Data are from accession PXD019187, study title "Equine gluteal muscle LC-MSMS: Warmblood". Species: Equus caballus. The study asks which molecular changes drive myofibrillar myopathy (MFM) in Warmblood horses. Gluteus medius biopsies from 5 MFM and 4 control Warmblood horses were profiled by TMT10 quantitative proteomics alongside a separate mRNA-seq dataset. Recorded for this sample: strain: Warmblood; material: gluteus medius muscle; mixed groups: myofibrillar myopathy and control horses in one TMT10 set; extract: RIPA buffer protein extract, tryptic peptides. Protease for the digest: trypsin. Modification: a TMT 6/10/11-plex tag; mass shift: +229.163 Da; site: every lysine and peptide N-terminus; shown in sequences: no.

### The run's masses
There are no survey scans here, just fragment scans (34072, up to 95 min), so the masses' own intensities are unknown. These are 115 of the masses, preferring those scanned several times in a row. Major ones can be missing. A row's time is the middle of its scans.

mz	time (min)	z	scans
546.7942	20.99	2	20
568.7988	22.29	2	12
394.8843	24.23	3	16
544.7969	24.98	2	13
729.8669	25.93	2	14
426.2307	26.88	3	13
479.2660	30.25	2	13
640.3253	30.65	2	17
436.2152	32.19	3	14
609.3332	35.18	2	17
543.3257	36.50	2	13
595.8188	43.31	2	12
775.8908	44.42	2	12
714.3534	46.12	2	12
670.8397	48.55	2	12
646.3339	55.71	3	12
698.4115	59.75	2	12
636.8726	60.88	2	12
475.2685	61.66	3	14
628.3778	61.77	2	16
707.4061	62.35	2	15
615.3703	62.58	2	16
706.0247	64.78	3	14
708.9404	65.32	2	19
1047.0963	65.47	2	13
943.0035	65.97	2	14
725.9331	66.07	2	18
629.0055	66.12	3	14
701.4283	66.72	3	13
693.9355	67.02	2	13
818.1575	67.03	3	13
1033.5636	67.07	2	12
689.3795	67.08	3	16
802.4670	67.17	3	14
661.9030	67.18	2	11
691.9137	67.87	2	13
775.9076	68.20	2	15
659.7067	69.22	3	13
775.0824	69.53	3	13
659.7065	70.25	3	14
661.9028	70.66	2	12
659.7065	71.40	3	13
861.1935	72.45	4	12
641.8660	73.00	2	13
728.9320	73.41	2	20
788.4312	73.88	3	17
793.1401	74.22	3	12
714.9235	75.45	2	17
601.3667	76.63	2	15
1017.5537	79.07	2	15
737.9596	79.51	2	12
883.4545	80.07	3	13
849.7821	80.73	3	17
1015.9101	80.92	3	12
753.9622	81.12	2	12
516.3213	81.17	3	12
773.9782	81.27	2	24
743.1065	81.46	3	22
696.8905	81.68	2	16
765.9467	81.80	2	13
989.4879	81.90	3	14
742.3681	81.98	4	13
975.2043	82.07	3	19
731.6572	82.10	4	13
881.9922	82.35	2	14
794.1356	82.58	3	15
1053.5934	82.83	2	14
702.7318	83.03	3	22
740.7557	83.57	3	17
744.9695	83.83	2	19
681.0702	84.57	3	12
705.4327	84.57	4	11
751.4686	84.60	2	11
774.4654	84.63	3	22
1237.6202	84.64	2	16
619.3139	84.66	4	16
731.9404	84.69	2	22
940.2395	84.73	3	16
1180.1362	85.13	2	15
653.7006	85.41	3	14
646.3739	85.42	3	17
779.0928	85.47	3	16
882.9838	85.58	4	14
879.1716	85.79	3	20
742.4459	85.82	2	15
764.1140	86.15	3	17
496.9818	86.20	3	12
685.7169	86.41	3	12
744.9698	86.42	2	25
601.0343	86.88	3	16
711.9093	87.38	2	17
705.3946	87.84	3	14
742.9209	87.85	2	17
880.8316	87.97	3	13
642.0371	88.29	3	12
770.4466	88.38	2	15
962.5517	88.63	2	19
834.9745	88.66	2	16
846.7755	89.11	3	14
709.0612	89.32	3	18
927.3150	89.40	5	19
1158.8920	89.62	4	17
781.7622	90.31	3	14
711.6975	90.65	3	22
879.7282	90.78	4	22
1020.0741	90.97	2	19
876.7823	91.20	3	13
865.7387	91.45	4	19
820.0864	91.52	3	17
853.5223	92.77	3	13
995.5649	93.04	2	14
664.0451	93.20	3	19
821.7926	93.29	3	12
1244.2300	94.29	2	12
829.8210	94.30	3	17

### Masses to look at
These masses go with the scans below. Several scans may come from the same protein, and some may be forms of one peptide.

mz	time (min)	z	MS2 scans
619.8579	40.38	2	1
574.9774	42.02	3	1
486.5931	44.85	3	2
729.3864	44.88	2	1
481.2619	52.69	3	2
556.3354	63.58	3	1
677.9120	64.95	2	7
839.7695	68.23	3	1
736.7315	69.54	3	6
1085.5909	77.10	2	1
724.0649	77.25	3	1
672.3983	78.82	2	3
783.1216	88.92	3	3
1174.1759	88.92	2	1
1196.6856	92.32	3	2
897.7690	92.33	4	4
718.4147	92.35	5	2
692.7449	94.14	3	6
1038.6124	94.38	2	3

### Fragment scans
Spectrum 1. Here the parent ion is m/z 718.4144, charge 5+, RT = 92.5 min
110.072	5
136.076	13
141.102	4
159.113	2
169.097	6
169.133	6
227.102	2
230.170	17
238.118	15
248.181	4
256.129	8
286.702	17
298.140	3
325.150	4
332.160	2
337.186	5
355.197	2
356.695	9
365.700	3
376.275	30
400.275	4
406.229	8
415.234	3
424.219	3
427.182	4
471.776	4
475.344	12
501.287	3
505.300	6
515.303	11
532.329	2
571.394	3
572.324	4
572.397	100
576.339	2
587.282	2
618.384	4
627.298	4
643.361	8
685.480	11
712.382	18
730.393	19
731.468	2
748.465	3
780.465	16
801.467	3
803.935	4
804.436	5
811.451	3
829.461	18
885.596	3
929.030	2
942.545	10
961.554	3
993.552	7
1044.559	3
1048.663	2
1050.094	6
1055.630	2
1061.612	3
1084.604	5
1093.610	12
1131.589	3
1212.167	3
Peak assignments: [(376.275, "y1 +K"), (475.344, "y2 +V"), (572.397, "y3 +P"), (286.702, "y3++"), (685.480, "y4 +L"), (885.596, "y6 +SL"), (1048.663, "y7 +Y"), (400.275, "b2 +AV"), (515.303, "b3 +D"), (643.361, "b4 +Q"), (730.393, "b5 +S"), (829.461, "b6 +V"), (942.545, "b7 +L"), (1055.630, "b8 +L"), (780.465, "b10++ +M[Oxidation]K"), (929.030, "b13++ +PEA"), (993.552, "b14++ +E"), (1050.094, "b15++ +L"), (1093.610, "b16++ +S"), (712.382, "b5-H2O"), (811.451, "b6-H2O"), (1084.604, "b16-H2O++"), (1212.167, "b19-H2O++"), (801.467, "a6"), (141.102, "int(PA-CO)"), (169.097, "int(PA)"), (227.102, "int(PE)"), (238.118, "int(SPA-H2O)"), (256.129, "int(SPA)"), (298.140, "int(PEA)"), (355.197, "int(PASV)"), (427.182, "int(PEAE)"), (505.300, "int(M[Oxidation]K)"), (618.384, "int(LM[Oxidation]K)"), (627.298, "int(PEAELS)"), (731.468, "int(LLM[Oxidation]K)"), (136.076, "immonium Y"), (230.170, "whole tag")]
ID: AVDQSVLLM[Oxidation]KPEAELSPASVYSLLPVK
Estimated probability: 99%
Alternative assignments: none in contention

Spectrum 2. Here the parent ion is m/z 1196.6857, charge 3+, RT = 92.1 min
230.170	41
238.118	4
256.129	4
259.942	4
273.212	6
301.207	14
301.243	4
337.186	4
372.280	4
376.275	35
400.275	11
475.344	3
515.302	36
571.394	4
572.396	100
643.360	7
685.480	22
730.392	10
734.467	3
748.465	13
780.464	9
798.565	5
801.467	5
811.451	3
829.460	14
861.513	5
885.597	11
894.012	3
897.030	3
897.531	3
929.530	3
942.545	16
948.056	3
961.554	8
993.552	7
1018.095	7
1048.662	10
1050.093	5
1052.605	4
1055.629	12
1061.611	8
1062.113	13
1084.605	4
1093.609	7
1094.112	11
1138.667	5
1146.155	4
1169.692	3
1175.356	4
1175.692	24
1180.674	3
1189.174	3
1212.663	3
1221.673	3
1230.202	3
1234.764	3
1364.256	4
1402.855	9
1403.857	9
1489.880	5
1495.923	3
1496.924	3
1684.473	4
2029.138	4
Same neutral mass as scan 1, in a different charge state and at about the same time. The peaks in common include scan 1's b15++, b16++, y1, y2, y3, y4, y6 and y7.
Peak assignments: [(376.275, "y1 +K"), (475.344, "y2 +V"), (572.396, "y3 +P"), (685.480, "y4 +L"), (798.565, "y5 +L"), (885.597, "y6 +S"), (1048.662, "y7 +Y"), (1234.764, "y9 +SV"), (1402.855, "y11 +PA"), (1489.880, "y12 +S"), (2029.138, "y17"), (301.207, "b1 +A"), (400.275, "b2 +V"), (515.302, "b3 +D"), (643.360, "b4 +Q"), (730.392, "b5 +S"), (829.460, "b6 +V"), (942.545, "b7 +L"), (1055.629, "b8 +L"), (780.464, "b10++ +M[Oxidation]K"), (993.552, "b14++"), (1050.093, "b15++ +L"), (1093.609, "b16++ +S"), (811.451, "b6-H2O"), (1138.667, "b9-CH4SO"), (1495.923, "b10-CH4SO"), (1084.605, "b16-H2O++"), (1212.663, "b19-NH3++"), (273.212, "a1"), (372.280, "a2"), (801.467, "a6"), (1175.356, "precursor-CH4SO+++"), (238.118, "int(SPA-H2O)"), (256.129, "int(SPA)"), (230.170, "whole tag"), (1094.112, "b16++ 13C"), (1403.857, "y11 13C"), (1496.924, "b10-CH4SO 13C")]
ID: AVDQSVLLM[Oxidation]KPEAELSPASVYSLLPVK
Estimated probability: 99%
Alternative assignments: none in contention

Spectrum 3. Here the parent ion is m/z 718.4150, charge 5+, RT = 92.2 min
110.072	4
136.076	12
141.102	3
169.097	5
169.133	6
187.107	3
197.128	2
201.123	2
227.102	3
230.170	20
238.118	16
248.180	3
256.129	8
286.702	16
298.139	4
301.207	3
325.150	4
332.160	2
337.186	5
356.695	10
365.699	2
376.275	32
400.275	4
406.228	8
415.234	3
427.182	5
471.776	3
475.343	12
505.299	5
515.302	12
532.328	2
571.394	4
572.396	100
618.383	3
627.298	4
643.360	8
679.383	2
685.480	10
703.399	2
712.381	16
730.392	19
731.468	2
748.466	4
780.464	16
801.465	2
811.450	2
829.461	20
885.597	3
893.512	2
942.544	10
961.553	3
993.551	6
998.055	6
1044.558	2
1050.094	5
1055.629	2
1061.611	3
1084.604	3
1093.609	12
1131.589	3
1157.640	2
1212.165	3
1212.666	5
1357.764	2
The same precursor as scan 1 and at about the same time. Shared peaks include scan 1's b15++, b16++, y1, y2, y3, y3++, y4 and y6.
Peak assignments: [(376.275, "y1 +K"), (475.343, "y2 +V"), (572.396, "y3 +P"), (286.702, "y3++"), (685.480, "y4 +L"), (885.597, "y6 +SL"), (301.207, "b1 +A"), (400.275, "b2 +V"), (515.302, "b3 +D"), (643.360, "b4 +Q"), (730.392, "b5 +S"), (829.461, "b6 +V"), (942.544, "b7 +L"), (1055.629, "b8 +L"), (780.464, "b10++ +M[Oxidation]K"), (893.512, "b12++ +PE"), (993.551, "b14++ +AE"), (1050.094, "b15++ +L"), (1093.609, "b16++ +S"), (712.381, "b5-H2O"), (811.450, "b6-H2O"), (1084.604, "b16-H2O++"), (1212.165, "b19-H2O++"), (1212.666, "b19-NH3++"), (801.465, "a6"), (141.102, "int(PA-CO)"), (169.097, "int(PA)"), (169.133, "int(PV-CO)"), (187.107, "int(SV)"), (197.128, "int(PV)"), (201.123, "int(LS)"), (227.102, "int(PE)"), (238.118, "int(SPA-H2O)"), (256.129, "int(SPA)"), (298.139, "int(PEA)"), (427.182, "int(PEAE)"), (505.299, "int(M[Oxidation]K)"), (618.383, "int(LM[Oxidation]K)"), (627.298, "int(PEAELS)"), (731.468, "int(LLM[Oxidation]K)"), (136.076, "immonium Y"), (230.170, "whole tag")]
ID: AVDQSVLLM[Oxidation]KPEAELSPASVYSLLPVK
Estimated probability: 99%
Alternative assignments: none in contention

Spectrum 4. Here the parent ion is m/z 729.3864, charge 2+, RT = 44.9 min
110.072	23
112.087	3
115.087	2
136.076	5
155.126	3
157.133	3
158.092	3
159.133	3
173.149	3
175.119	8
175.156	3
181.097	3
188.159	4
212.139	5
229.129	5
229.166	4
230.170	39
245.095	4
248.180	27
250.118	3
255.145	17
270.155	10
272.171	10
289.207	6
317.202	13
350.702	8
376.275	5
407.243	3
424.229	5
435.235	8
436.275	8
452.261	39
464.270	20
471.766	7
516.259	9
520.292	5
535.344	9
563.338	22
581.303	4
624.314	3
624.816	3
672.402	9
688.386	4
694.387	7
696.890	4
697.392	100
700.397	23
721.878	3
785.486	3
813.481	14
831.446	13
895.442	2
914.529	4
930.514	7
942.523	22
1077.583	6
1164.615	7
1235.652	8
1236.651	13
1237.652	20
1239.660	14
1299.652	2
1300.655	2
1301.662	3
Peak assignments: [(175.119, "y1 +R"), (272.171, "y2 +P"), (516.259, "y4 +PM[Oxidation]"), (895.442, "y7 +HLE"), (317.202, "b1 +S"), (464.270, "b2 +F"), (563.338, "b3 +V"), (700.397, "b4 +H"), (813.481, "b5 +L"), (407.243, "b5++"), (942.523, "b6 +E"), (471.766, "b6++"), (520.292, "b7++ +P"), (158.092, "y1-NH3"), (255.145, "y2-NH3"), (452.261, "y4-CH4SO"), (581.303, "y5-CH4SO"), (694.387, "y6-CH4SO"), (831.446, "y7-CH4SO"), (930.514, "y8-CH4SO"), (1077.583, "y9-CH4SO"), (289.207, "a1"), (436.275, "a2"), (535.344, "a3"), (672.402, "a4"), (785.486, "a5"), (914.529, "a6"), (697.392, "precursor-CH4SO++"), (110.072, "immonium H"), (112.087, "immonium R-NH3"), (230.170, "whole tag")]
ID: SFVHLEPM[Oxidation]PR
Estimated probability: 99%
Alternative assignments: none in contention

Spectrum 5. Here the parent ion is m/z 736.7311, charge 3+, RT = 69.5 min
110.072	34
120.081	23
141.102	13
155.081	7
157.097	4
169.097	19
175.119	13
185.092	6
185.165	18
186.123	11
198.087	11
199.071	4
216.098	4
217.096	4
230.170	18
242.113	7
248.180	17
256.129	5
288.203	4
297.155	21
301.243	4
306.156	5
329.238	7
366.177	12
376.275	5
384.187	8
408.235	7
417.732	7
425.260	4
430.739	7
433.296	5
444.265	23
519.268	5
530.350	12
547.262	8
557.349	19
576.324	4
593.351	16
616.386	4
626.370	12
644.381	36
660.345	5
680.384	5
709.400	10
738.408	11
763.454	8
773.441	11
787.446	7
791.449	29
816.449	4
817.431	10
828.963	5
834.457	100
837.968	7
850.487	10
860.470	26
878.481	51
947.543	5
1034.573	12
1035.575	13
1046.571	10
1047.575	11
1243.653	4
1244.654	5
Peak assignments: [(175.119, "y1 +R"), (288.203, "y2 +L"), (425.260, "y3 +H"), (593.351, "y5 +PA"), (680.384, "y6 +S"), (834.457, "y8 +PG"), (417.732, "y8++"), (947.543, "y9 +L"), (1034.573, "y10 +S"), (329.238, "b1 +V"), (444.265, "b2 +D"), (557.349, "b3 +L"), (644.381, "b4 +S"), (791.449, "b5 +F"), (878.481, "b6 +S"), (1046.571, "b8 +PA"), (408.235, "y3-NH3"), (576.324, "y5-NH3"), (816.449, "y8-H2O"), (817.431, "y8-NH3"), (626.370, "b4-H2O"), (773.441, "b5-H2O"), (860.470, "b6-H2O"), (1243.653, "b10-H2O"), (301.243, "a1"), (616.386, "a4"), (763.454, "a5"), (850.487, "a6"), (141.102, "int(PA-CO)"), (155.081, "int(PG)"), (157.097, "int(SP-CO)"), (169.097, "int(PA)"), (185.092, "int(SP)"), (198.087, "int(QS-H2O)"), (216.098, "int(QS)"), (242.113, "int(PGS)"), (256.129, "int(SPA)"), (297.155, "int(PAQ)"), (306.156, "int(PAH)"), (384.187, "int(SPAQ)"), (547.262, "int(PGSPAH)"), (110.072, "immonium H"), (120.081, "immonium F"), (230.170, "whole tag"), (1035.575, "y10 13C"), (1047.575, "b8 13C"), (1244.654, "b10-H2O 13C")]
ID: VDLSFSPAQSLPGSPAHLR
Estimated probability: 99%
Alternative assignments: none in contention

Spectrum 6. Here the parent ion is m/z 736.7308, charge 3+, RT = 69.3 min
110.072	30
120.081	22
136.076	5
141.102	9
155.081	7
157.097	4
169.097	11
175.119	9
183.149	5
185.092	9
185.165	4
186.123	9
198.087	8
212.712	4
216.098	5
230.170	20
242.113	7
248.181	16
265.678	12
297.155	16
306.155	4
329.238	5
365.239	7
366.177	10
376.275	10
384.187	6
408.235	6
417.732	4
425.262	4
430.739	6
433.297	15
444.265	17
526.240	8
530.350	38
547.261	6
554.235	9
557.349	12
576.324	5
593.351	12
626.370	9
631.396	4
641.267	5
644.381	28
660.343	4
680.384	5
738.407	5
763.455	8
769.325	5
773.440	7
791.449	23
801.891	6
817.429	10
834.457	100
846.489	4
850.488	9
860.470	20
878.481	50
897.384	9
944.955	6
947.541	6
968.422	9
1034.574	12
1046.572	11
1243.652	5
The same precursor as scan 5 and at about the same time. The peaks in common include scan 5's y1, y3, y5, y6, y8, y8++, y9 and y10.
Peak assignments: [(175.119, "y1 +R"), (425.262, "y3 +HL"), (593.351, "y5 +PA"), (680.384, "y6 +S"), (834.457, "y8 +PG"), (417.732, "y8++"), (947.541, "y9 +L"), (1034.574, "y10 +S"), (329.238, "b1 +V"), (444.265, "b2 +D"), (557.349, "b3 +L"), (644.381, "b4 +S"), (791.449, "b5 +F"), (878.481, "b6 +S"), (1046.572, "b8 +PA"), (408.235, "y3-NH3"), (576.324, "y5-NH3"), (817.429, "y8-NH3"), (626.370, "b4-H2O"), (773.440, "b5-H2O"), (860.470, "b6-H2O"), (1243.652, "b10-H2O"), (763.455, "a5"), (850.488, "a6"), (141.102, "int(PA-CO)"), (155.081, "int(PG)"), (157.097, "int(SP-CO)"), (169.097, "int(PA)"), (185.092, "int(SP)"), (198.087, "int(QS-H2O)"), (216.098, "int(QS)"), (242.113, "int(PGS)"), (297.155, "int(PAQ)"), (306.155, "int(PAH)"), (384.187, "int(SPAQ)"), (547.261, "int(PGSPAH)"), (110.072, "immonium H"), (120.081, "immonium F"), (230.170, "whole tag")]
ID: VDLSFSPAQSLPGSPAHLR
Estimated probability: 99%
Alternative assignments: none in contention

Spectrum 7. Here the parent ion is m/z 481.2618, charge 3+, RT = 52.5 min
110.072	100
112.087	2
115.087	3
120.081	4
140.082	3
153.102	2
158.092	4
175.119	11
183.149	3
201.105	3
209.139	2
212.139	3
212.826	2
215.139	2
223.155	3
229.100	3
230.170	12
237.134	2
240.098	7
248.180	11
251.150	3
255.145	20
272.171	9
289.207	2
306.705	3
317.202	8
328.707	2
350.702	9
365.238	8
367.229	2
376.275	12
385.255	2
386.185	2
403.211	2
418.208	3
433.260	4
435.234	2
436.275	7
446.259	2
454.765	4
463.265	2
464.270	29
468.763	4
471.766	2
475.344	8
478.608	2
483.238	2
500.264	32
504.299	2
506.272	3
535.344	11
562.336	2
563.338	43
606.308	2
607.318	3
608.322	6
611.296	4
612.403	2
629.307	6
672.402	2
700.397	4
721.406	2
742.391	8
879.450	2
Compared with scan 4, the neutral mass is about 15.99 Da lighter. The peaks in common include that scan's b1, b2, b3, b4, b6++, y1 and y2. Shifted by that mass: scan 4's y4 to 500.264, y7 to 879.450.
Peak assignments: [(175.119, "y1 +R"), (272.171, "y2 +P"), (403.211, "y3 +M"), (500.264, "y4 +P"), (629.307, "y5 +E"), (742.391, "y6 +L"), (879.450, "y7 +H"), (317.202, "b1 +S"), (464.270, "b2 +F"), (563.338, "b3 +V"), (700.397, "b4 +H"), (350.702, "b4++"), (471.766, "b6++ +LE"), (158.092, "y1-NH3"), (255.145, "y2-NH3"), (386.185, "y3-NH3"), (483.238, "y4-NH3"), (611.296, "y5-H2O"), (446.259, "b2-H2O"), (289.207, "a1"), (436.275, "a2"), (535.344, "a3"), (672.402, "a4"), (201.105, "int(PM-CO)"), (209.139, "int(VH-CO)"), (223.155, "int(HL-CO)"), (229.100, "int(PM)"), (237.134, "int(VH)"), (251.150, "int(HL)"), (110.072, "immonium H"), (112.087, "immonium R-NH3"), (120.081, "immonium F"), (230.170, "whole tag")]
ID: SFVHLEPMPR
Estimated probability: 99%
Alternative assignments: none in contention

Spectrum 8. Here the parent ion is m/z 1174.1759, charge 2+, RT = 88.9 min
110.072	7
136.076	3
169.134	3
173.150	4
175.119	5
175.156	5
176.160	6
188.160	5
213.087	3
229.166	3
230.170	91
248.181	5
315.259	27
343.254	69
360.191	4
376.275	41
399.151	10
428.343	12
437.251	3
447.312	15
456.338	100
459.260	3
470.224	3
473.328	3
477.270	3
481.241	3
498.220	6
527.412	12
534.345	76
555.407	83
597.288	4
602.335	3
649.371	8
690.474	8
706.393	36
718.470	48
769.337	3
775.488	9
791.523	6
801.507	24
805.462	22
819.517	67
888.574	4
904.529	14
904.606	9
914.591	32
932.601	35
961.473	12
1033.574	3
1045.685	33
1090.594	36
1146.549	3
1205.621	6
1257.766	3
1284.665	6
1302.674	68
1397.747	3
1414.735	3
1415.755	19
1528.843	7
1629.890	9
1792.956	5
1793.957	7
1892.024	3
Peak assignments: [(376.275, "y1 +K"), (447.312, "y2 +A"), (534.345, "y3 +S"), (649.371, "y4 +D"), (706.393, "y5 +G"), (805.462, "y6 +V"), (904.529, "y7 +V"), (1033.574, "y8 +E"), (1090.594, "y9 +G"), (1205.621, "y10 +D"), (1302.674, "y11 +P"), (1415.755, "y12 +L"), (1528.843, "y13 +I"), (1629.890, "y14 +T"), (1792.956, "y15 +Y"), (1892.024, "y16 +V"), (343.254, "b1 +L"), (456.338, "b2 +L"), (555.407, "b3 +V"), (718.470, "b4 +Y"), (819.517, "b5 +T"), (932.601, "b6 +I"), (1045.685, "b7 +L"), (1257.766, "b9 +PD"), (1284.665, "y11-H2O"), (1397.747, "y12-H2O"), (801.507, "b5-H2O"), (914.591, "b6-H2O"), (315.259, "a1"), (428.343, "a2"), (527.412, "a3"), (690.474, "a4"), (791.523, "a5"), (904.606, "a6"), (213.087, "int(PD)"), (399.151, "int(PDGE)"), (477.270, "int(LVYT)"), (498.220, "int(PDGEV)"), (597.288, "int(PDGEVV)"), (136.076, "immonium Y"), (230.170, "whole tag"), (1793.957, "y15 13C")]
ID: LLVYTILPDGEVVGDSAK
Estimated probability: 99%
Alternative assignments: none in contention

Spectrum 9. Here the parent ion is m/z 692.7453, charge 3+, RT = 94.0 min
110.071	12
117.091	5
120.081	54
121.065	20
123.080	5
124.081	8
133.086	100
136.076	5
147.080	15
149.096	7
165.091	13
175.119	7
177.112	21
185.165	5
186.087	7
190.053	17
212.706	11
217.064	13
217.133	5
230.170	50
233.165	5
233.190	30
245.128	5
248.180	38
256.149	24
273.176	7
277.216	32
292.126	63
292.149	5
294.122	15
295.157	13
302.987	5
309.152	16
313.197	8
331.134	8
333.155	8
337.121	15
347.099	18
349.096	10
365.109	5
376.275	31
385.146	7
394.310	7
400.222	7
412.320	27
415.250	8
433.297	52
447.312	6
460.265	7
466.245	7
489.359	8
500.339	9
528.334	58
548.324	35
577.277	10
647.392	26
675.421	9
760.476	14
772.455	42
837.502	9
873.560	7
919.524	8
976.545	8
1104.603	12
Peak assignments: [(376.275, "y1 +K"), (433.297, "y2 +G"), (548.324, "y3 +D"), (647.392, "y4 +V"), (760.476, "y5 +L"), (873.560, "y6 +L"), (415.250, "b2 +QG"), (528.334, "b3 +I"), (772.455, "b5 +PF"), (919.524, "b6 +F"), (976.545, "b7 +G"), (1104.603, "b8 +Q"), (500.339, "a3"), (333.155, "int(FGQ)"), (577.277, "int(PFFGQ)"), (120.081, "immonium F"), (230.170, "whole tag")]
ID: QGIPFFGQVLLVDGK
Estimated probability: 99%
Alternative assignments: none in contention

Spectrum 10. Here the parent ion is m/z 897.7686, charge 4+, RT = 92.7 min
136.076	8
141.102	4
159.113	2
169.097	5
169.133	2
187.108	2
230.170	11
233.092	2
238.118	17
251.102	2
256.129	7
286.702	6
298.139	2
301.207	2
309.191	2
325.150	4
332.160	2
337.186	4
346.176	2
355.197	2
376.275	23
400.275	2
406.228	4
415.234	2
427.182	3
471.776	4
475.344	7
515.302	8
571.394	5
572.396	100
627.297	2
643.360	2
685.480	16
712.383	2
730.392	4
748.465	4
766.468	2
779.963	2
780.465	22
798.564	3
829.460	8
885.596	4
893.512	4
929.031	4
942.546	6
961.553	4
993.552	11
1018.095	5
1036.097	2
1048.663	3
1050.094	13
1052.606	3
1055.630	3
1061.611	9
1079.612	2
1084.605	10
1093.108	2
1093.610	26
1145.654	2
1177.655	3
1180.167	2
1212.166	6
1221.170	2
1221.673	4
Same neutral mass as scan 3, in a different charge state. Shared peaks include that scan's b15++, b16++, y1, y2, y3, y3++, y4 and y6.
Peak assignments: [(376.275, "y1 +K"), (475.344, "y2 +V"), (572.396, "y3 +P"), (286.702, "y3++"), (685.480, "y4 +L"), (798.564, "y5 +L"), (885.596, "y6 +S"), (1048.663, "y7 +Y"), (301.207, "b1 +A"), (400.275, "b2 +V"), (515.302, "b3 +D"), (643.360, "b4 +Q"), (730.392, "b5 +S"), (829.460, "b6 +V"), (942.546, "b7 +L"), (1055.630, "b8 +L"), (780.465, "b10++ +M[Oxidation]K"), (893.512, "b12++ +PE"), (929.031, "b13++ +A"), (993.552, "b14++ +E"), (1050.094, "b15++ +L"), (1093.610, "b16++ +S"), (1177.655, "b18++ +PA"), (1221.170, "b19++ +S"), (712.383, "b5-H2O"), (1084.605, "b16-H2O++"), (1212.166, "b19-H2O++"), (141.102, "int(PA-CO)"), (159.113, "int(SV-CO)"), (169.097, "int(PA)"), (187.108, "int(SV)"), (233.092, "int(YS-H2O)"), (238.118, "int(SPA-H2O)"), (251.102, "int(YS)"), (256.129, "int(SPA)"), (298.139, "int(PEA)"), (355.197, "int(PASV)"), (427.182, "int(PEAE)"), (627.297, "int(PEAELS)"), (136.076, "immonium Y"), (230.170, "whole tag"), (1221.673, "b19++ 13C")]
ID: AVDQSVLLM[Oxidation]KPEAELSPASVYSLLPVK
Estimated probability: 99%
Alternative assignments: none in contention

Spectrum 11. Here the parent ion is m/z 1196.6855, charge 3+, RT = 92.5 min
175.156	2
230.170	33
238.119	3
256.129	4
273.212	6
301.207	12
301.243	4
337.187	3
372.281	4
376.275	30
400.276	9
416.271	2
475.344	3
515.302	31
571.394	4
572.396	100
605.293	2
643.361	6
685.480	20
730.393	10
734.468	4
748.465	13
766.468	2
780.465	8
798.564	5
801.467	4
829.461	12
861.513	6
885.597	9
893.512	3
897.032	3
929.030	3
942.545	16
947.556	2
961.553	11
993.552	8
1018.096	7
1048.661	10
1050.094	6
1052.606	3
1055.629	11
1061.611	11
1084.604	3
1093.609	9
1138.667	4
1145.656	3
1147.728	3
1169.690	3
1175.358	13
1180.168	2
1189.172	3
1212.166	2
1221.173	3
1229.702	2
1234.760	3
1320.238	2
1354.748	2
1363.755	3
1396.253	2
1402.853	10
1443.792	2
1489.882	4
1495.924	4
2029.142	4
Same precursor as scan 2 and at about the same time. Recurring here: that scan's y4, y5, y6, y7, y9, y11, y12 and y17.
Peak assignments: [(376.275, "y1 +K"), (475.344, "y2 +V"), (572.396, "y3 +P"), (685.480, "y4 +L"), (798.564, "y5 +L"), (885.597, "y6 +S"), (1048.661, "y7 +Y"), (1147.728, "y8 +V"), (1234.760, "y9 +S"), (1402.853, "y11 +PA"), (1489.882, "y12 +S"), (2029.142, "y17"), (301.207, "b1 +A"), (400.276, "b2 +V"), (515.302, "b3 +D"), (643.361, "b4 +Q"), (730.393, "b5 +S"), (829.461, "b6 +V"), (942.545, "b7 +L"), (1055.629, "b8 +L"), (780.465, "b10++ +M[Oxidation]K"), (893.512, "b12++ +PE"), (929.030, "b13++ +A"), (993.552, "b14++ +E"), (1050.094, "b15++ +L"), (1093.609, "b16++ +S"), (1221.173, "b19++ +PAS"), (1138.667, "b9-CH4SO"), (1495.924, "b10-CH4SO"), (1084.604, "b16-H2O++"), (1212.166, "b19-H2O++"), (1443.792, "b23-NH3++"), (273.212, "a1"), (372.281, "a2"), (801.467, "a6"), (1175.358, "precursor-CH4SO+++"), (238.119, "int(SPA-H2O)"), (256.129, "int(SPA)"), (605.293, "int(PASVYS)"), (230.170, "whole tag")]
ID: AVDQSVLLM[Oxidation]KPEAELSPASVYSLLPVK
Estimated probability: 99%
Alternative assignments: none in contention

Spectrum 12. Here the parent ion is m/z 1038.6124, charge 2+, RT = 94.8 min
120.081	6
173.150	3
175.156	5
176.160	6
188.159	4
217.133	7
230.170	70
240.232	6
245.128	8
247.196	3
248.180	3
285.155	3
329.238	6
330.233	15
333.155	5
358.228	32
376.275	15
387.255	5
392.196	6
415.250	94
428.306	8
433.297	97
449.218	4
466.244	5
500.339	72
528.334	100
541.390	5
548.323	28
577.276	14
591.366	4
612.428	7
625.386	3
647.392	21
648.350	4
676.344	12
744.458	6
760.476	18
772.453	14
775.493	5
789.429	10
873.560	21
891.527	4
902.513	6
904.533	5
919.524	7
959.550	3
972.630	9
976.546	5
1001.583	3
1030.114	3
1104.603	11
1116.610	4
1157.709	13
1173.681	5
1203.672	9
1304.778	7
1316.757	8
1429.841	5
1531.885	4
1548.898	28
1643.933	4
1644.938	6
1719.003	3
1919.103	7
The same neutral mass as scan 9, in a different charge state. Shared peaks include scan 9's b7, b8, y1, y2, y3, y4, y5 and y6.
Peak assignments: [(376.275, "y1 +K"), (433.297, "y2 +G"), (548.323, "y3 +D"), (647.392, "y4 +V"), (760.476, "y5 +L"), (873.560, "y6 +L"), (972.630, "y7 +V"), (1157.709, "y9 +GQ"), (1304.778, "y10 +F"), (1548.898, "y12 +PF"), (1719.003, "y14 +GI"), (358.228, "b1 +Q"), (415.250, "b2 +G"), (528.334, "b3 +I"), (625.386, "b4 +P"), (772.453, "b5 +F"), (919.524, "b6 +F"), (976.546, "b7 +G"), (1104.603, "b8 +Q"), (1203.672, "b9 +V"), (1316.757, "b10 +L"), (1429.841, "b11 +L"), (1643.933, "b13 +VD"), (1531.885, "y12-NH3"), (330.233, "a1"), (387.255, "a2"), (500.339, "a3"), (744.458, "a5"), (891.527, "a6"), (217.133, "int(PF-CO)"), (245.128, "int(PF)"), (285.155, "int(GQV)"), (333.155, "int(FGQ)"), (392.196, "int(PFF)"), (449.218, "int(PFFG)"), (577.276, "int(PFFGQ)"), (676.344, "int(PFFGQV)"), (120.081, "immonium F"), (230.170, "whole tag"), (1644.938, "b13 13C")]
ID: QGIPFFGQVLLVDGK
Estimated probability: 99%
Alternative assignments: none in contention

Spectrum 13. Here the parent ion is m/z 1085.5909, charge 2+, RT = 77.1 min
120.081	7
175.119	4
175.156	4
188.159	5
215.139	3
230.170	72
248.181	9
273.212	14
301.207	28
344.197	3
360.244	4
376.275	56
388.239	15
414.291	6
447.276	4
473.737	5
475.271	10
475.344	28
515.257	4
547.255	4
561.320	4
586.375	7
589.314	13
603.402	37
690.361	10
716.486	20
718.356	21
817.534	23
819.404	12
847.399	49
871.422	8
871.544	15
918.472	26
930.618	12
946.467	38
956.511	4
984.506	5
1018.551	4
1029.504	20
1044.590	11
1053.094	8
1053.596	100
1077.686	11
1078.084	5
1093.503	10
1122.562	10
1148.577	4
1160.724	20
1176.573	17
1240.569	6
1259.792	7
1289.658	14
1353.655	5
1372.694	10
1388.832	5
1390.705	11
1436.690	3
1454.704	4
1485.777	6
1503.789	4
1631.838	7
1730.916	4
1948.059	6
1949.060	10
Peak assignments: [(376.275, "y1 +K"), (475.344, "y2 +V"), (603.402, "y3 +Q"), (716.486, "y4 +I"), (817.534, "y5 +T"), (930.618, "y6 +L"), (1077.686, "y7 +F"), (301.207, "b1 +A"), (388.239, "b2 +S"), (475.271, "b3 +S"), (589.314, "b4 +N"), (718.356, "b5 +E"), (847.399, "b6 +E"), (946.467, "b7 +V"), (1093.503, "b8 +M[Oxidation]"), (1240.569, "b9 +F"), (1353.655, "b10 +L"), (1454.704, "b11 +T"), (586.375, "y3-NH3"), (1160.724, "y8-CH4SO"), (1259.792, "y9-CH4SO"), (1388.832, "y10-CH4SO"), (1029.504, "b8-CH4SO"), (1176.573, "b9-CH4SO"), (1289.658, "b10-CH4SO"), (1390.705, "b11-CH4SO"), (1436.690, "b11-H2O"), (1503.789, "b12-CH4SO"), (1631.838, "b13-CH4SO"), (1730.916, "b14-CH4SO"), (273.212, "a1"), (360.244, "a2"), (447.276, "a3"), (561.320, "a4"), (690.361, "a5"), (819.404, "a6"), (918.472, "a7"), (1053.596, "precursor-CH4SO++"), (215.139, "int(LT)"), (120.081, "immonium F"), (230.170, "whole tag")]
ID: ASSNEEVM[Oxidation]FLTIQVK
Estimated probability: 99%
Alternative assignments: none in contention

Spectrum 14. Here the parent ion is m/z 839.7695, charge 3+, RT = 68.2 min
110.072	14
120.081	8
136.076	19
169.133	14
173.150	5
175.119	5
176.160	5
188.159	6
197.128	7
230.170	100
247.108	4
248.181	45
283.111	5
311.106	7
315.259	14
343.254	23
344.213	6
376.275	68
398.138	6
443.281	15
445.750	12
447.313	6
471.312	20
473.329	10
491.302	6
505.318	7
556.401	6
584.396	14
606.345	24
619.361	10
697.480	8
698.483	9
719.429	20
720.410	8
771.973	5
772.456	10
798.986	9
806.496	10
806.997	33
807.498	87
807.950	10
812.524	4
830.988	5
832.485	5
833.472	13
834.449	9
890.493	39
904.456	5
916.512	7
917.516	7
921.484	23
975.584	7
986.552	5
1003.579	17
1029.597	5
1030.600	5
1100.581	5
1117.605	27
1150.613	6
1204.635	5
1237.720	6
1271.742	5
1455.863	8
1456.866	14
Peak assignments: [(376.275, "y1 +K"), (505.318, "y2 +E"), (619.361, "y3 +N"), (720.410, "y4 +T"), (834.449, "y5 +N"), (921.484, "y6 +S"), (1117.605, "y8 +PV"), (1204.635, "y9 +S"), (344.213, "b1 +N"), (443.281, "b2 +V"), (606.345, "b3 +Y"), (719.429, "b4 +I"), (833.472, "b5 +N"), (890.493, "b6 +G"), (1003.579, "b7 +I"), (1150.613, "b8 +M[Oxidation]"), (904.456, "y6-NH3"), (1100.581, "y8-NH3"), (986.552, "b7-NH3"), (975.584, "a7"), (398.138, "int(M[Oxidation]YS)"), (136.076, "immonium Y"), (230.170, "whole tag")]
ID: NVYINGIM[Oxidation]YSPVSNTNEK
Estimated probability: 99%
Alternative assignments: none in contention

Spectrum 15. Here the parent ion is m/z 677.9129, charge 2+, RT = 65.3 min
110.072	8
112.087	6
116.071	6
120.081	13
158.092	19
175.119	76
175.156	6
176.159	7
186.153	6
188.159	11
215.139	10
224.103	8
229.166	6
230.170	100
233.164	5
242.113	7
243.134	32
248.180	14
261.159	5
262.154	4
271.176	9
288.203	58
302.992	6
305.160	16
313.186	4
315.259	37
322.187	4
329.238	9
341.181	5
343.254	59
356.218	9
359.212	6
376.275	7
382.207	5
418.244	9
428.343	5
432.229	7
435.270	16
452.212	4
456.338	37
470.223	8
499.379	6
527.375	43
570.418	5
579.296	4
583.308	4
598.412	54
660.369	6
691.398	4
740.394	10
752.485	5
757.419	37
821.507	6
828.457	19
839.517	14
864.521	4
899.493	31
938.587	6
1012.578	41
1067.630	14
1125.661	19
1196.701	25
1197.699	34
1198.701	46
Peak assignments: [(175.119, "y1 +R"), (288.203, "y2 +L"), (660.369, "y6"), (757.419, "y7 +P"), (828.457, "y8 +A"), (899.493, "y9 +A"), (1012.578, "y10 +L"), (343.254, "b1 +L"), (456.338, "b2 +L"), (527.375, "b3 +A"), (598.412, "b4 +A"), (752.485, "b6 +PG"), (839.517, "b7 +S"), (938.587, "b8 +V"), (1067.630, "b9 +E"), (158.092, "y1-NH3"), (271.176, "y2-NH3"), (740.394, "y7-NH3"), (821.507, "b7-H2O"), (315.259, "a1"), (428.343, "a2"), (499.379, "a3"), (570.418, "a4"), (215.139, "int(EL-CO)"), (224.103, "int(PGS-H2O)"), (242.113, "int(PGS)"), (243.134, "int(EL)"), (341.181, "int(PGSV)"), (470.223, "int(PGSVE)"), (583.308, "int(PGSVEL)"), (112.087, "immonium R-NH3"), (230.170, "whole tag")]
ID: LLAAPGSVELR
Estimated probability: 99%
Alternative assignments: none in contention

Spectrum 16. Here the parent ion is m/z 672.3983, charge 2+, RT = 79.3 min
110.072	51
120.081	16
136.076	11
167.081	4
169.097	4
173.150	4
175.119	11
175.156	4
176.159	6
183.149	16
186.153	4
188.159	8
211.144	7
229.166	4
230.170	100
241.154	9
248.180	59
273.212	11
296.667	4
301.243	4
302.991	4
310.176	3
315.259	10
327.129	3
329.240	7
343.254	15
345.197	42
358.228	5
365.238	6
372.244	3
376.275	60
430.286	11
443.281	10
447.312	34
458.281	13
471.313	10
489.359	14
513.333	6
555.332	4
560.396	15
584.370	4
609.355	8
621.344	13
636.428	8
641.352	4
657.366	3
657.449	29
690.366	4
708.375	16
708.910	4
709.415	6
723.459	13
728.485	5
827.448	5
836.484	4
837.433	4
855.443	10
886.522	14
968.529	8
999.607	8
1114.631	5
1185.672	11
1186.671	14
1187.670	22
Peak assignments: [(376.275, "y1 +K"), (489.359, "y2 +L"), (636.428, "y3 +F"), (723.459, "y4 +S"), (886.522, "y5 +Y"), (999.607, "y6 +I"), (345.197, "b1 +D"), (458.281, "b2 +I"), (621.344, "b3 +Y"), (708.375, "b4 +S"), (855.443, "b5 +F"), (968.529, "b6 +L"), (690.366, "b4-H2O"), (837.433, "b5-H2O"), (430.286, "a2"), (827.448, "a5"), (120.081, "immonium F"), (136.076, "immonium Y"), (230.170, "whole tag")]
ID: DIYSFLK
Estimated probability: 99%
Alternative assignments: none in contention

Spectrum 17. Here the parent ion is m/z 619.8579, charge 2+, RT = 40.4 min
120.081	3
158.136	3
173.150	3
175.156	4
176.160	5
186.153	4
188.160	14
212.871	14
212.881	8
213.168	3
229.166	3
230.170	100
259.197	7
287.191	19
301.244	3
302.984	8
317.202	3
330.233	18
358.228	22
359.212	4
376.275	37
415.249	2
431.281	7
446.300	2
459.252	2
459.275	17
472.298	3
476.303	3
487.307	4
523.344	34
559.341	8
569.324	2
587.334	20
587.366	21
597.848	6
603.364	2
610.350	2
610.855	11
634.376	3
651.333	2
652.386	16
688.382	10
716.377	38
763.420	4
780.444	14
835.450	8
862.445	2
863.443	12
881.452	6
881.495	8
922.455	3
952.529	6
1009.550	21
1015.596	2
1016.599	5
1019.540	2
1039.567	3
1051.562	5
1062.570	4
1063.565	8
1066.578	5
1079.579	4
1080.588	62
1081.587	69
Peak assignments: [(376.275, "y1 +K"), (523.344, "y2 +F"), (652.386, "y3 +E"), (780.444, "y4 +Q"), (881.495, "y5 +T"), (952.529, "y6 +A"), (287.191, "b1 +G"), (358.228, "b2 +A"), (459.275, "b3 +T"), (587.334, "b4 +Q"), (716.377, "b5 +E"), (863.443, "b6 +F"), (634.376, "y3-H2O"), (763.420, "y4-NH3"), (569.324, "b4-H2O"), (259.197, "a1"), (330.233, "a2"), (431.281, "a3"), (559.341, "a4"), (688.382, "a5"), (835.450, "a6"), (610.855, "precursor-H2O++"), (120.081, "immonium F"), (230.170, "whole tag")]
ID: GATQEFK
Estimated probability: 99%
Alternative assignments: none in contention

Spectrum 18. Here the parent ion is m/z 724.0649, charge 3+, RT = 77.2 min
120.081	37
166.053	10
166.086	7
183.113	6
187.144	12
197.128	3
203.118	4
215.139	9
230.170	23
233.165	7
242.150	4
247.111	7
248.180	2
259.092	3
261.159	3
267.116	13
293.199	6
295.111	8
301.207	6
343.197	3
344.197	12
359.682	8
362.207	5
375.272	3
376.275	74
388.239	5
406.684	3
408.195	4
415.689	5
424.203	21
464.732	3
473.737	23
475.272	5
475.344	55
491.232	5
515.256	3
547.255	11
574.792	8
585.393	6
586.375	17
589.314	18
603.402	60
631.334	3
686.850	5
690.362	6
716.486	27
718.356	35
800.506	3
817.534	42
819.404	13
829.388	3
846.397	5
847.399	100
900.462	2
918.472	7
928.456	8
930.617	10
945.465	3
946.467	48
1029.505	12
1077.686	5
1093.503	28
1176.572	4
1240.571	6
The same neutral mass as scan 13, at another charge and at about the same time. Recurring here: scan 13's b9, y1, y2, y3, y4, y5, y6 and y7.
Peak assignments: [(376.275, "y1 +K"), (475.344, "y2 +V"), (603.402, "y3 +Q"), (716.486, "y4 +I"), (817.534, "y5 +T"), (930.617, "y6 +L"), (1077.686, "y7 +F"), (301.207, "b1 +A"), (388.239, "b2 +S"), (475.272, "b3 +S"), (589.314, "b4 +N"), (718.356, "b5 +E"), (847.399, "b6 +E"), (946.467, "b7 +V"), (1093.503, "b8 +M[Oxidation]"), (1240.571, "b9 +F"), (585.393, "y3-H2O"), (586.375, "y3-NH3"), (800.506, "y5-NH3"), (829.388, "b6-H2O"), (928.456, "b7-H2O"), (1029.505, "b8-CH4SO"), (1176.572, "b9-CH4SO"), (690.362, "a5"), (819.404, "a6"), (918.472, "a7"), (187.144, "int(LT-CO)"), (197.128, "int(LT-H2O)"), (215.139, "int(LT)"), (233.165, "int(FL-CO)"), (242.150, "int(IQ)"), (247.111, "int(VM[Oxidation])"), (259.092, "int(EE)"), (261.159, "int(FL)"), (267.116, "int(M[Oxidation]F-CO)"), (295.111, "int(M[Oxidation]F)"), (343.197, "int(TIQ)"), (344.197, "int(FLT-H2O)"), (362.207, "int(FLT)"), (408.195, "int(M[Oxidation]FL)"), (120.081, "immonium F"), (230.170, "whole tag")]
ID: ASSNEEVM[Oxidation]FLTIQVK
Estimated probability: 99%
Alternative assignments: none in contention

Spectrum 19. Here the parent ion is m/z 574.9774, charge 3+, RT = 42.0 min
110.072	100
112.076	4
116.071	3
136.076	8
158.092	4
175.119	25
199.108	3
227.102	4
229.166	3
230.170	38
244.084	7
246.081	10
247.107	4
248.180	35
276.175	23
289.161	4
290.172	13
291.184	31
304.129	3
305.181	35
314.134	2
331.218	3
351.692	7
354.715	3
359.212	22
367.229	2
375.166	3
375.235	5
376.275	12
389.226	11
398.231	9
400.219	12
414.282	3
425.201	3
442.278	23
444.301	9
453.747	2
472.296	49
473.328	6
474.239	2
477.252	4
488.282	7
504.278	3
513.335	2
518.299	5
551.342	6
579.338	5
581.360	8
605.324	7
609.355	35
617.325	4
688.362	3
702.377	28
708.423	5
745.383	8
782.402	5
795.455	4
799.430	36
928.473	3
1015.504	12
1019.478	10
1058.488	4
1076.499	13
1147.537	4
Peak assignments: [(175.119, "y1 +R"), (375.235, "y3 +TV"), (504.278, "y4 +E"), (605.324, "y5 +T"), (702.377, "y6 +P"), (351.692, "y6++"), (799.430, "y7 +P"), (400.219, "y7++"), (928.473, "y8 +E"), (1015.504, "y9 +S"), (359.212, "b1 +E"), (472.296, "b2 +I"), (609.355, "b3 +H"), (305.181, "b3++"), (708.423, "b4 +V"), (354.715, "b4++"), (795.455, "b5 +S"), (398.231, "b5++"), (158.092, "y1-NH3"), (782.402, "y7-NH3"), (389.226, "b5-H2O++"), (453.747, "b6-H2O++"), (331.218, "a1"), (444.301, "a2"), (581.360, "a3"), (199.108, "int(PT)"), (227.102, "int(EP)"), (314.134, "int(SEP)"), (425.201, "int(EPPT)"), (110.072, "immonium H"), (230.170, "whole tag")]
ID: EIHVSEPPTETVR
Estimated probability: 99%
Alternative assignments: none in contention

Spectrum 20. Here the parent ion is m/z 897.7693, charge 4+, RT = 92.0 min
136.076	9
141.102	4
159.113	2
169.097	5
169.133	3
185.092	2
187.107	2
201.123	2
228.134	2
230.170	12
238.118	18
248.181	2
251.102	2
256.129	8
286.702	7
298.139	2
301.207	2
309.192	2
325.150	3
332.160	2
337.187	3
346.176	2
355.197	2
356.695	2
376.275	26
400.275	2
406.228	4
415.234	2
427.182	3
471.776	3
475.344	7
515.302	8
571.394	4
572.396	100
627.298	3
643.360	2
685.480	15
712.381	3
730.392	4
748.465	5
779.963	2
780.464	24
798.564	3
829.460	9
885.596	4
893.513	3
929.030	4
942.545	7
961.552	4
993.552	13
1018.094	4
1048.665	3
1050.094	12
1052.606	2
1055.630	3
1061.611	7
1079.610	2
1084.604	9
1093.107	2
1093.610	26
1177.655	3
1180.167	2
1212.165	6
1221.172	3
Same precursor as scan 10. The peaks in common include scan 10's y1, y2, y3, y3++, y4, y5, y6 and y7.
Peak assignments: [(376.275, "y1 +K"), (475.344, "y2 +V"), (572.396, "y3 +P"), (286.702, "y3++"), (685.480, "y4 +L"), (798.564, "y5 +L"), (885.596, "y6 +S"), (1048.665, "y7 +Y"), (301.207, "b1 +A"), (400.275, "b2 +V"), (515.302, "b3 +D"), (643.360, "b4 +Q"), (730.392, "b5 +S"), (829.460, "b6 +V"), (942.545, "b7 +L"), (1055.630, "b8 +L"), (780.464, "b10++ +M[Oxidation]K"), (893.513, "b12++ +PE"), (929.030, "b13++ +A"), (993.552, "b14++ +E"), (1050.094, "b15++ +L"), (1093.610, "b16++ +S"), (1177.655, "b18++ +PA"), (1221.172, "b19++ +S"), (712.381, "b5-H2O"), (1084.604, "b16-H2O++"), (1212.165, "b19-H2O++"), (141.102, "int(PA-CO)"), (159.113, "int(SV-CO)"), (169.097, "int(PA)"), (185.092, "int(SP)"), (187.107, "int(SV)"), (201.123, "int(LS)"), (238.118, "int(SPA-H2O)"), (251.102, "int(YS)"), (256.129, "int(SPA)"), (298.139, "int(PEA)"), (355.197, "int(PASV)"), (427.182, "int(PEAE)"), (627.298, "int(PEAELS)"), (136.076, "immonium Y"), (230.170, "whole tag")]
ID: AVDQSVLLM[Oxidation]KPEAELSPASVYSLLPVK
Estimated probability: 99%
Alternative assignments: none in contention

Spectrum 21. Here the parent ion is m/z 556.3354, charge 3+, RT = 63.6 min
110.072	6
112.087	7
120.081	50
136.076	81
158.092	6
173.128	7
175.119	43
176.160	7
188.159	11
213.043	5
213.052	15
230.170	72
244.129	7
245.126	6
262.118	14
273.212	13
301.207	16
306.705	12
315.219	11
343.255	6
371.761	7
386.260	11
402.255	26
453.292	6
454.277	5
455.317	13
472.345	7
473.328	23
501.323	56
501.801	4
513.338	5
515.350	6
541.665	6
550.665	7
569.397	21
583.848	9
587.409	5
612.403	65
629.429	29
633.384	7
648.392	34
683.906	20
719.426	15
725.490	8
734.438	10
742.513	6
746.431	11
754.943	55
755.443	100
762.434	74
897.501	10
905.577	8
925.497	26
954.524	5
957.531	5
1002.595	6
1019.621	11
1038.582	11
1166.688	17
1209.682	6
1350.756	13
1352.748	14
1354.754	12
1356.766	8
Peak assignments: [(175.119, "y1 +R"), (629.429, "y3 +PK"), (315.219, "y3++"), (742.513, "y4 +L"), (371.761, "y4++"), (905.577, "y5 +Y"), (453.292, "y5++"), (1019.621, "y6 +N"), (1166.688, "y7 +F"), (583.848, "y7++"), (633.384, "y8++ +V"), (683.906, "y9++ +T"), (301.207, "b1 +A"), (402.255, "b2 +T"), (501.323, "b3 +V"), (648.392, "b4 +F"), (762.434, "b5 +N"), (925.497, "b6 +Y"), (1038.582, "b7 +L"), (158.092, "y1-NH3"), (515.350, "y2-NH3"), (612.403, "y3-NH3"), (306.705, "y3-NH3++"), (725.490, "y4-NH3"), (1002.595, "y6-NH3"), (501.801, "y6-NH3++"), (273.212, "a1"), (473.328, "a3"), (734.438, "a5"), (897.501, "a6"), (550.665, "precursor-NH3+++"), (262.118, "int(FN)"), (455.317, "int(PK)"), (112.087, "immonium R-NH3"), (120.081, "immonium F"), (136.076, "immonium Y"), (230.170, "whole tag")]
ID: ATVFNYLPKR
Estimated probability: 99%
Alternative assignments: none in contention

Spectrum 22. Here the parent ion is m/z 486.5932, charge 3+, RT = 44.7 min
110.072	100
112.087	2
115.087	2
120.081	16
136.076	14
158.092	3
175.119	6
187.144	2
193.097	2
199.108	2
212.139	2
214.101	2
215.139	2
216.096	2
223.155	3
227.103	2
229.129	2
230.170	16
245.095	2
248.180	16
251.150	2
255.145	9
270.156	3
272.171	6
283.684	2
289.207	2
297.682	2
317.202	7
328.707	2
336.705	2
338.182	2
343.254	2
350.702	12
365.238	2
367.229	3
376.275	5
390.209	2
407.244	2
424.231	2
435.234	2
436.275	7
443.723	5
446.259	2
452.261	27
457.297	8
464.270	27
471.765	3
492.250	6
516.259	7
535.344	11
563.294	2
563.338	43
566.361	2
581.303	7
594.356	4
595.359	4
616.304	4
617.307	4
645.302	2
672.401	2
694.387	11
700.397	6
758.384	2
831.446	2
The same neutral mass as scan 4, at another charge and at about the same time. Shared peaks include that scan's b2, b3, b4, b5++, b6++, y1, y2 and y4.
Peak assignments: [(175.119, "y1 +R"), (272.171, "y2 +P"), (516.259, "y4 +PM[Oxidation]"), (645.302, "y5 +E"), (758.384, "y6 +L"), (317.202, "b1 +S"), (464.270, "b2 +F"), (563.338, "b3 +V"), (700.397, "b4 +H"), (350.702, "b4++"), (407.244, "b5++ +L"), (471.765, "b6++ +E"), (158.092, "y1-NH3"), (255.145, "y2-NH3"), (452.261, "y4-CH4SO"), (581.303, "y5-CH4SO"), (694.387, "y6-CH4SO"), (831.446, "y7-CH4SO"), (446.259, "b2-H2O"), (289.207, "a1"), (436.275, "a2"), (535.344, "a3"), (672.401, "a4"), (199.108, "int(EP-CO)"), (223.155, "int(HL-CO)"), (227.103, "int(EP)"), (245.095, "int(PM[Oxidation])"), (251.150, "int(HL)"), (110.072, "immonium H"), (112.087, "immonium R-NH3"), (120.081, "immonium F"), (230.170, "whole tag")]
ID: SFVHLEPM[Oxidation]PR
Estimated probability: 99%
Alternative assignments: none in contention

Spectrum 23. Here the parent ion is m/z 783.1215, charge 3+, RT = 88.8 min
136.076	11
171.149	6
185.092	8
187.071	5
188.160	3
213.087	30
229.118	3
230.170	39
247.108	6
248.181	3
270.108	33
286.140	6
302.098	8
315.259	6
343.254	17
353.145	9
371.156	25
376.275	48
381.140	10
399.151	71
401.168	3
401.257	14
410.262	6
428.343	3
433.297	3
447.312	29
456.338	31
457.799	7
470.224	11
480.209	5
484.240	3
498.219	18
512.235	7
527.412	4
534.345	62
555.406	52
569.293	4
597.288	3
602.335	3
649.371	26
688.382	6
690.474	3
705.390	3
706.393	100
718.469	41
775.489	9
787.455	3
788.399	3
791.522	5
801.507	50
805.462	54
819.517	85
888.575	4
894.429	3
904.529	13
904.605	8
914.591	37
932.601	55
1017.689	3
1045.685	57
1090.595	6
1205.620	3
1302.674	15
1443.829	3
The same neutral mass as scan 8, in a different charge state and at about the same time. Shared peaks include that scan's y3, y4, y5, y6, y7, y9, y10 and y11.
Peak assignments: [(376.275, "y1 +K"), (447.312, "y2 +A"), (534.345, "y3 +S"), (649.371, "y4 +D"), (706.393, "y5 +G"), (805.462, "y6 +V"), (904.529, "y7 +V"), (1090.595, "y9 +GE"), (1205.620, "y10 +D"), (1302.674, "y11 +P"), (343.254, "b1 +L"), (456.338, "b2 +L"), (555.406, "b3 +V"), (718.469, "b4 +Y"), (819.517, "b5 +T"), (932.601, "b6 +I"), (1045.685, "b7 +L"), (1443.829, "b11"), (688.382, "y5-H2O"), (787.455, "y6-H2O"), (801.507, "b5-H2O"), (914.591, "b6-H2O"), (315.259, "a1"), (428.343, "a2"), (527.412, "a3"), (690.474, "a4"), (791.522, "a5"), (904.605, "a6"), (1017.689, "a7"), (185.092, "int(PD-CO)"), (187.071, "int(GE)"), (213.087, "int(PD)"), (229.118, "int(EV)"), (270.108, "int(PDG)"), (286.140, "int(GEV)"), (302.098, "int(DGE)"), (399.151, "int(PDGE)"), (401.168, "int(DGEV)"), (498.219, "int(PDGEV)"), (597.288, "int(PDGEVV)"), (136.076, "immonium Y"), (230.170, "whole tag")]
ID: LLVYTILPDGEVVGDSAK
Estimated probability: 99%
Alternative assignments: none in contention

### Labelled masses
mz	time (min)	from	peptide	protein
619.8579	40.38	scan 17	GATQEFK	A2M
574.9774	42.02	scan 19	EIHVSEPPTETVR	A2M
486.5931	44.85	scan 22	SFVHLEPM[Oxidation]PR	A2M
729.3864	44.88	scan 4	SFVHLEPM[Oxidation]PR	A2M
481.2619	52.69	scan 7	SFVHLEPMPR	A2M
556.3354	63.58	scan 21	ATVFNYLPKR	A2M
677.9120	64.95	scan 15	LLAAPGSVELR	A2M
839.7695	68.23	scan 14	NVYINGIM[Oxidation]YSPVSNTNEK	A2M
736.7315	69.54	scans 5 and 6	VDLSFSPAQSLPGSPAHLR	A2M
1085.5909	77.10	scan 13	ASSNEEVM[Oxidation]FLTIQVK	A2M
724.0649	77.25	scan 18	ASSNEEVM[Oxidation]FLTIQVK	A2M
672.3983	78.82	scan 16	DIYSFLK	A2M
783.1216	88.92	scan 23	LLVYTILPDGEVVGDSAK	A2M
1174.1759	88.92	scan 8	LLVYTILPDGEVVGDSAK	A2M
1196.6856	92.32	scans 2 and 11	AVDQSVLLM[Oxidation]KPEAELSPASVYSLLPVK	A2M
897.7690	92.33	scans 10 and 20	AVDQSVLLM[Oxidation]KPEAELSPASVYSLLPVK	A2M
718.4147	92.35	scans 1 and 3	AVDQSVLLM[Oxidation]KPEAELSPASVYSLLPVK	A2M
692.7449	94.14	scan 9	QGIPFFGQVLLVDGK	A2M
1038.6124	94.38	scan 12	QGIPFFGQVLLVDGK	A2M

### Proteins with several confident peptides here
- Scans 1, 2, 3, 4, 5, 6, 7, 8, 9, 10, 11, 12, 13, 14, 15, 16, 17, 18, 19, 20, 21, 22 and 23: 12 peptides of Alpha-2-macroglobulin (A2M, F6RI47). These scans cover residues 94-115, 361-375, 457-466, 540-557, 568-586, 599-625, 649-673, 705-715, 723-735 and 815-824 of its 1476 residues.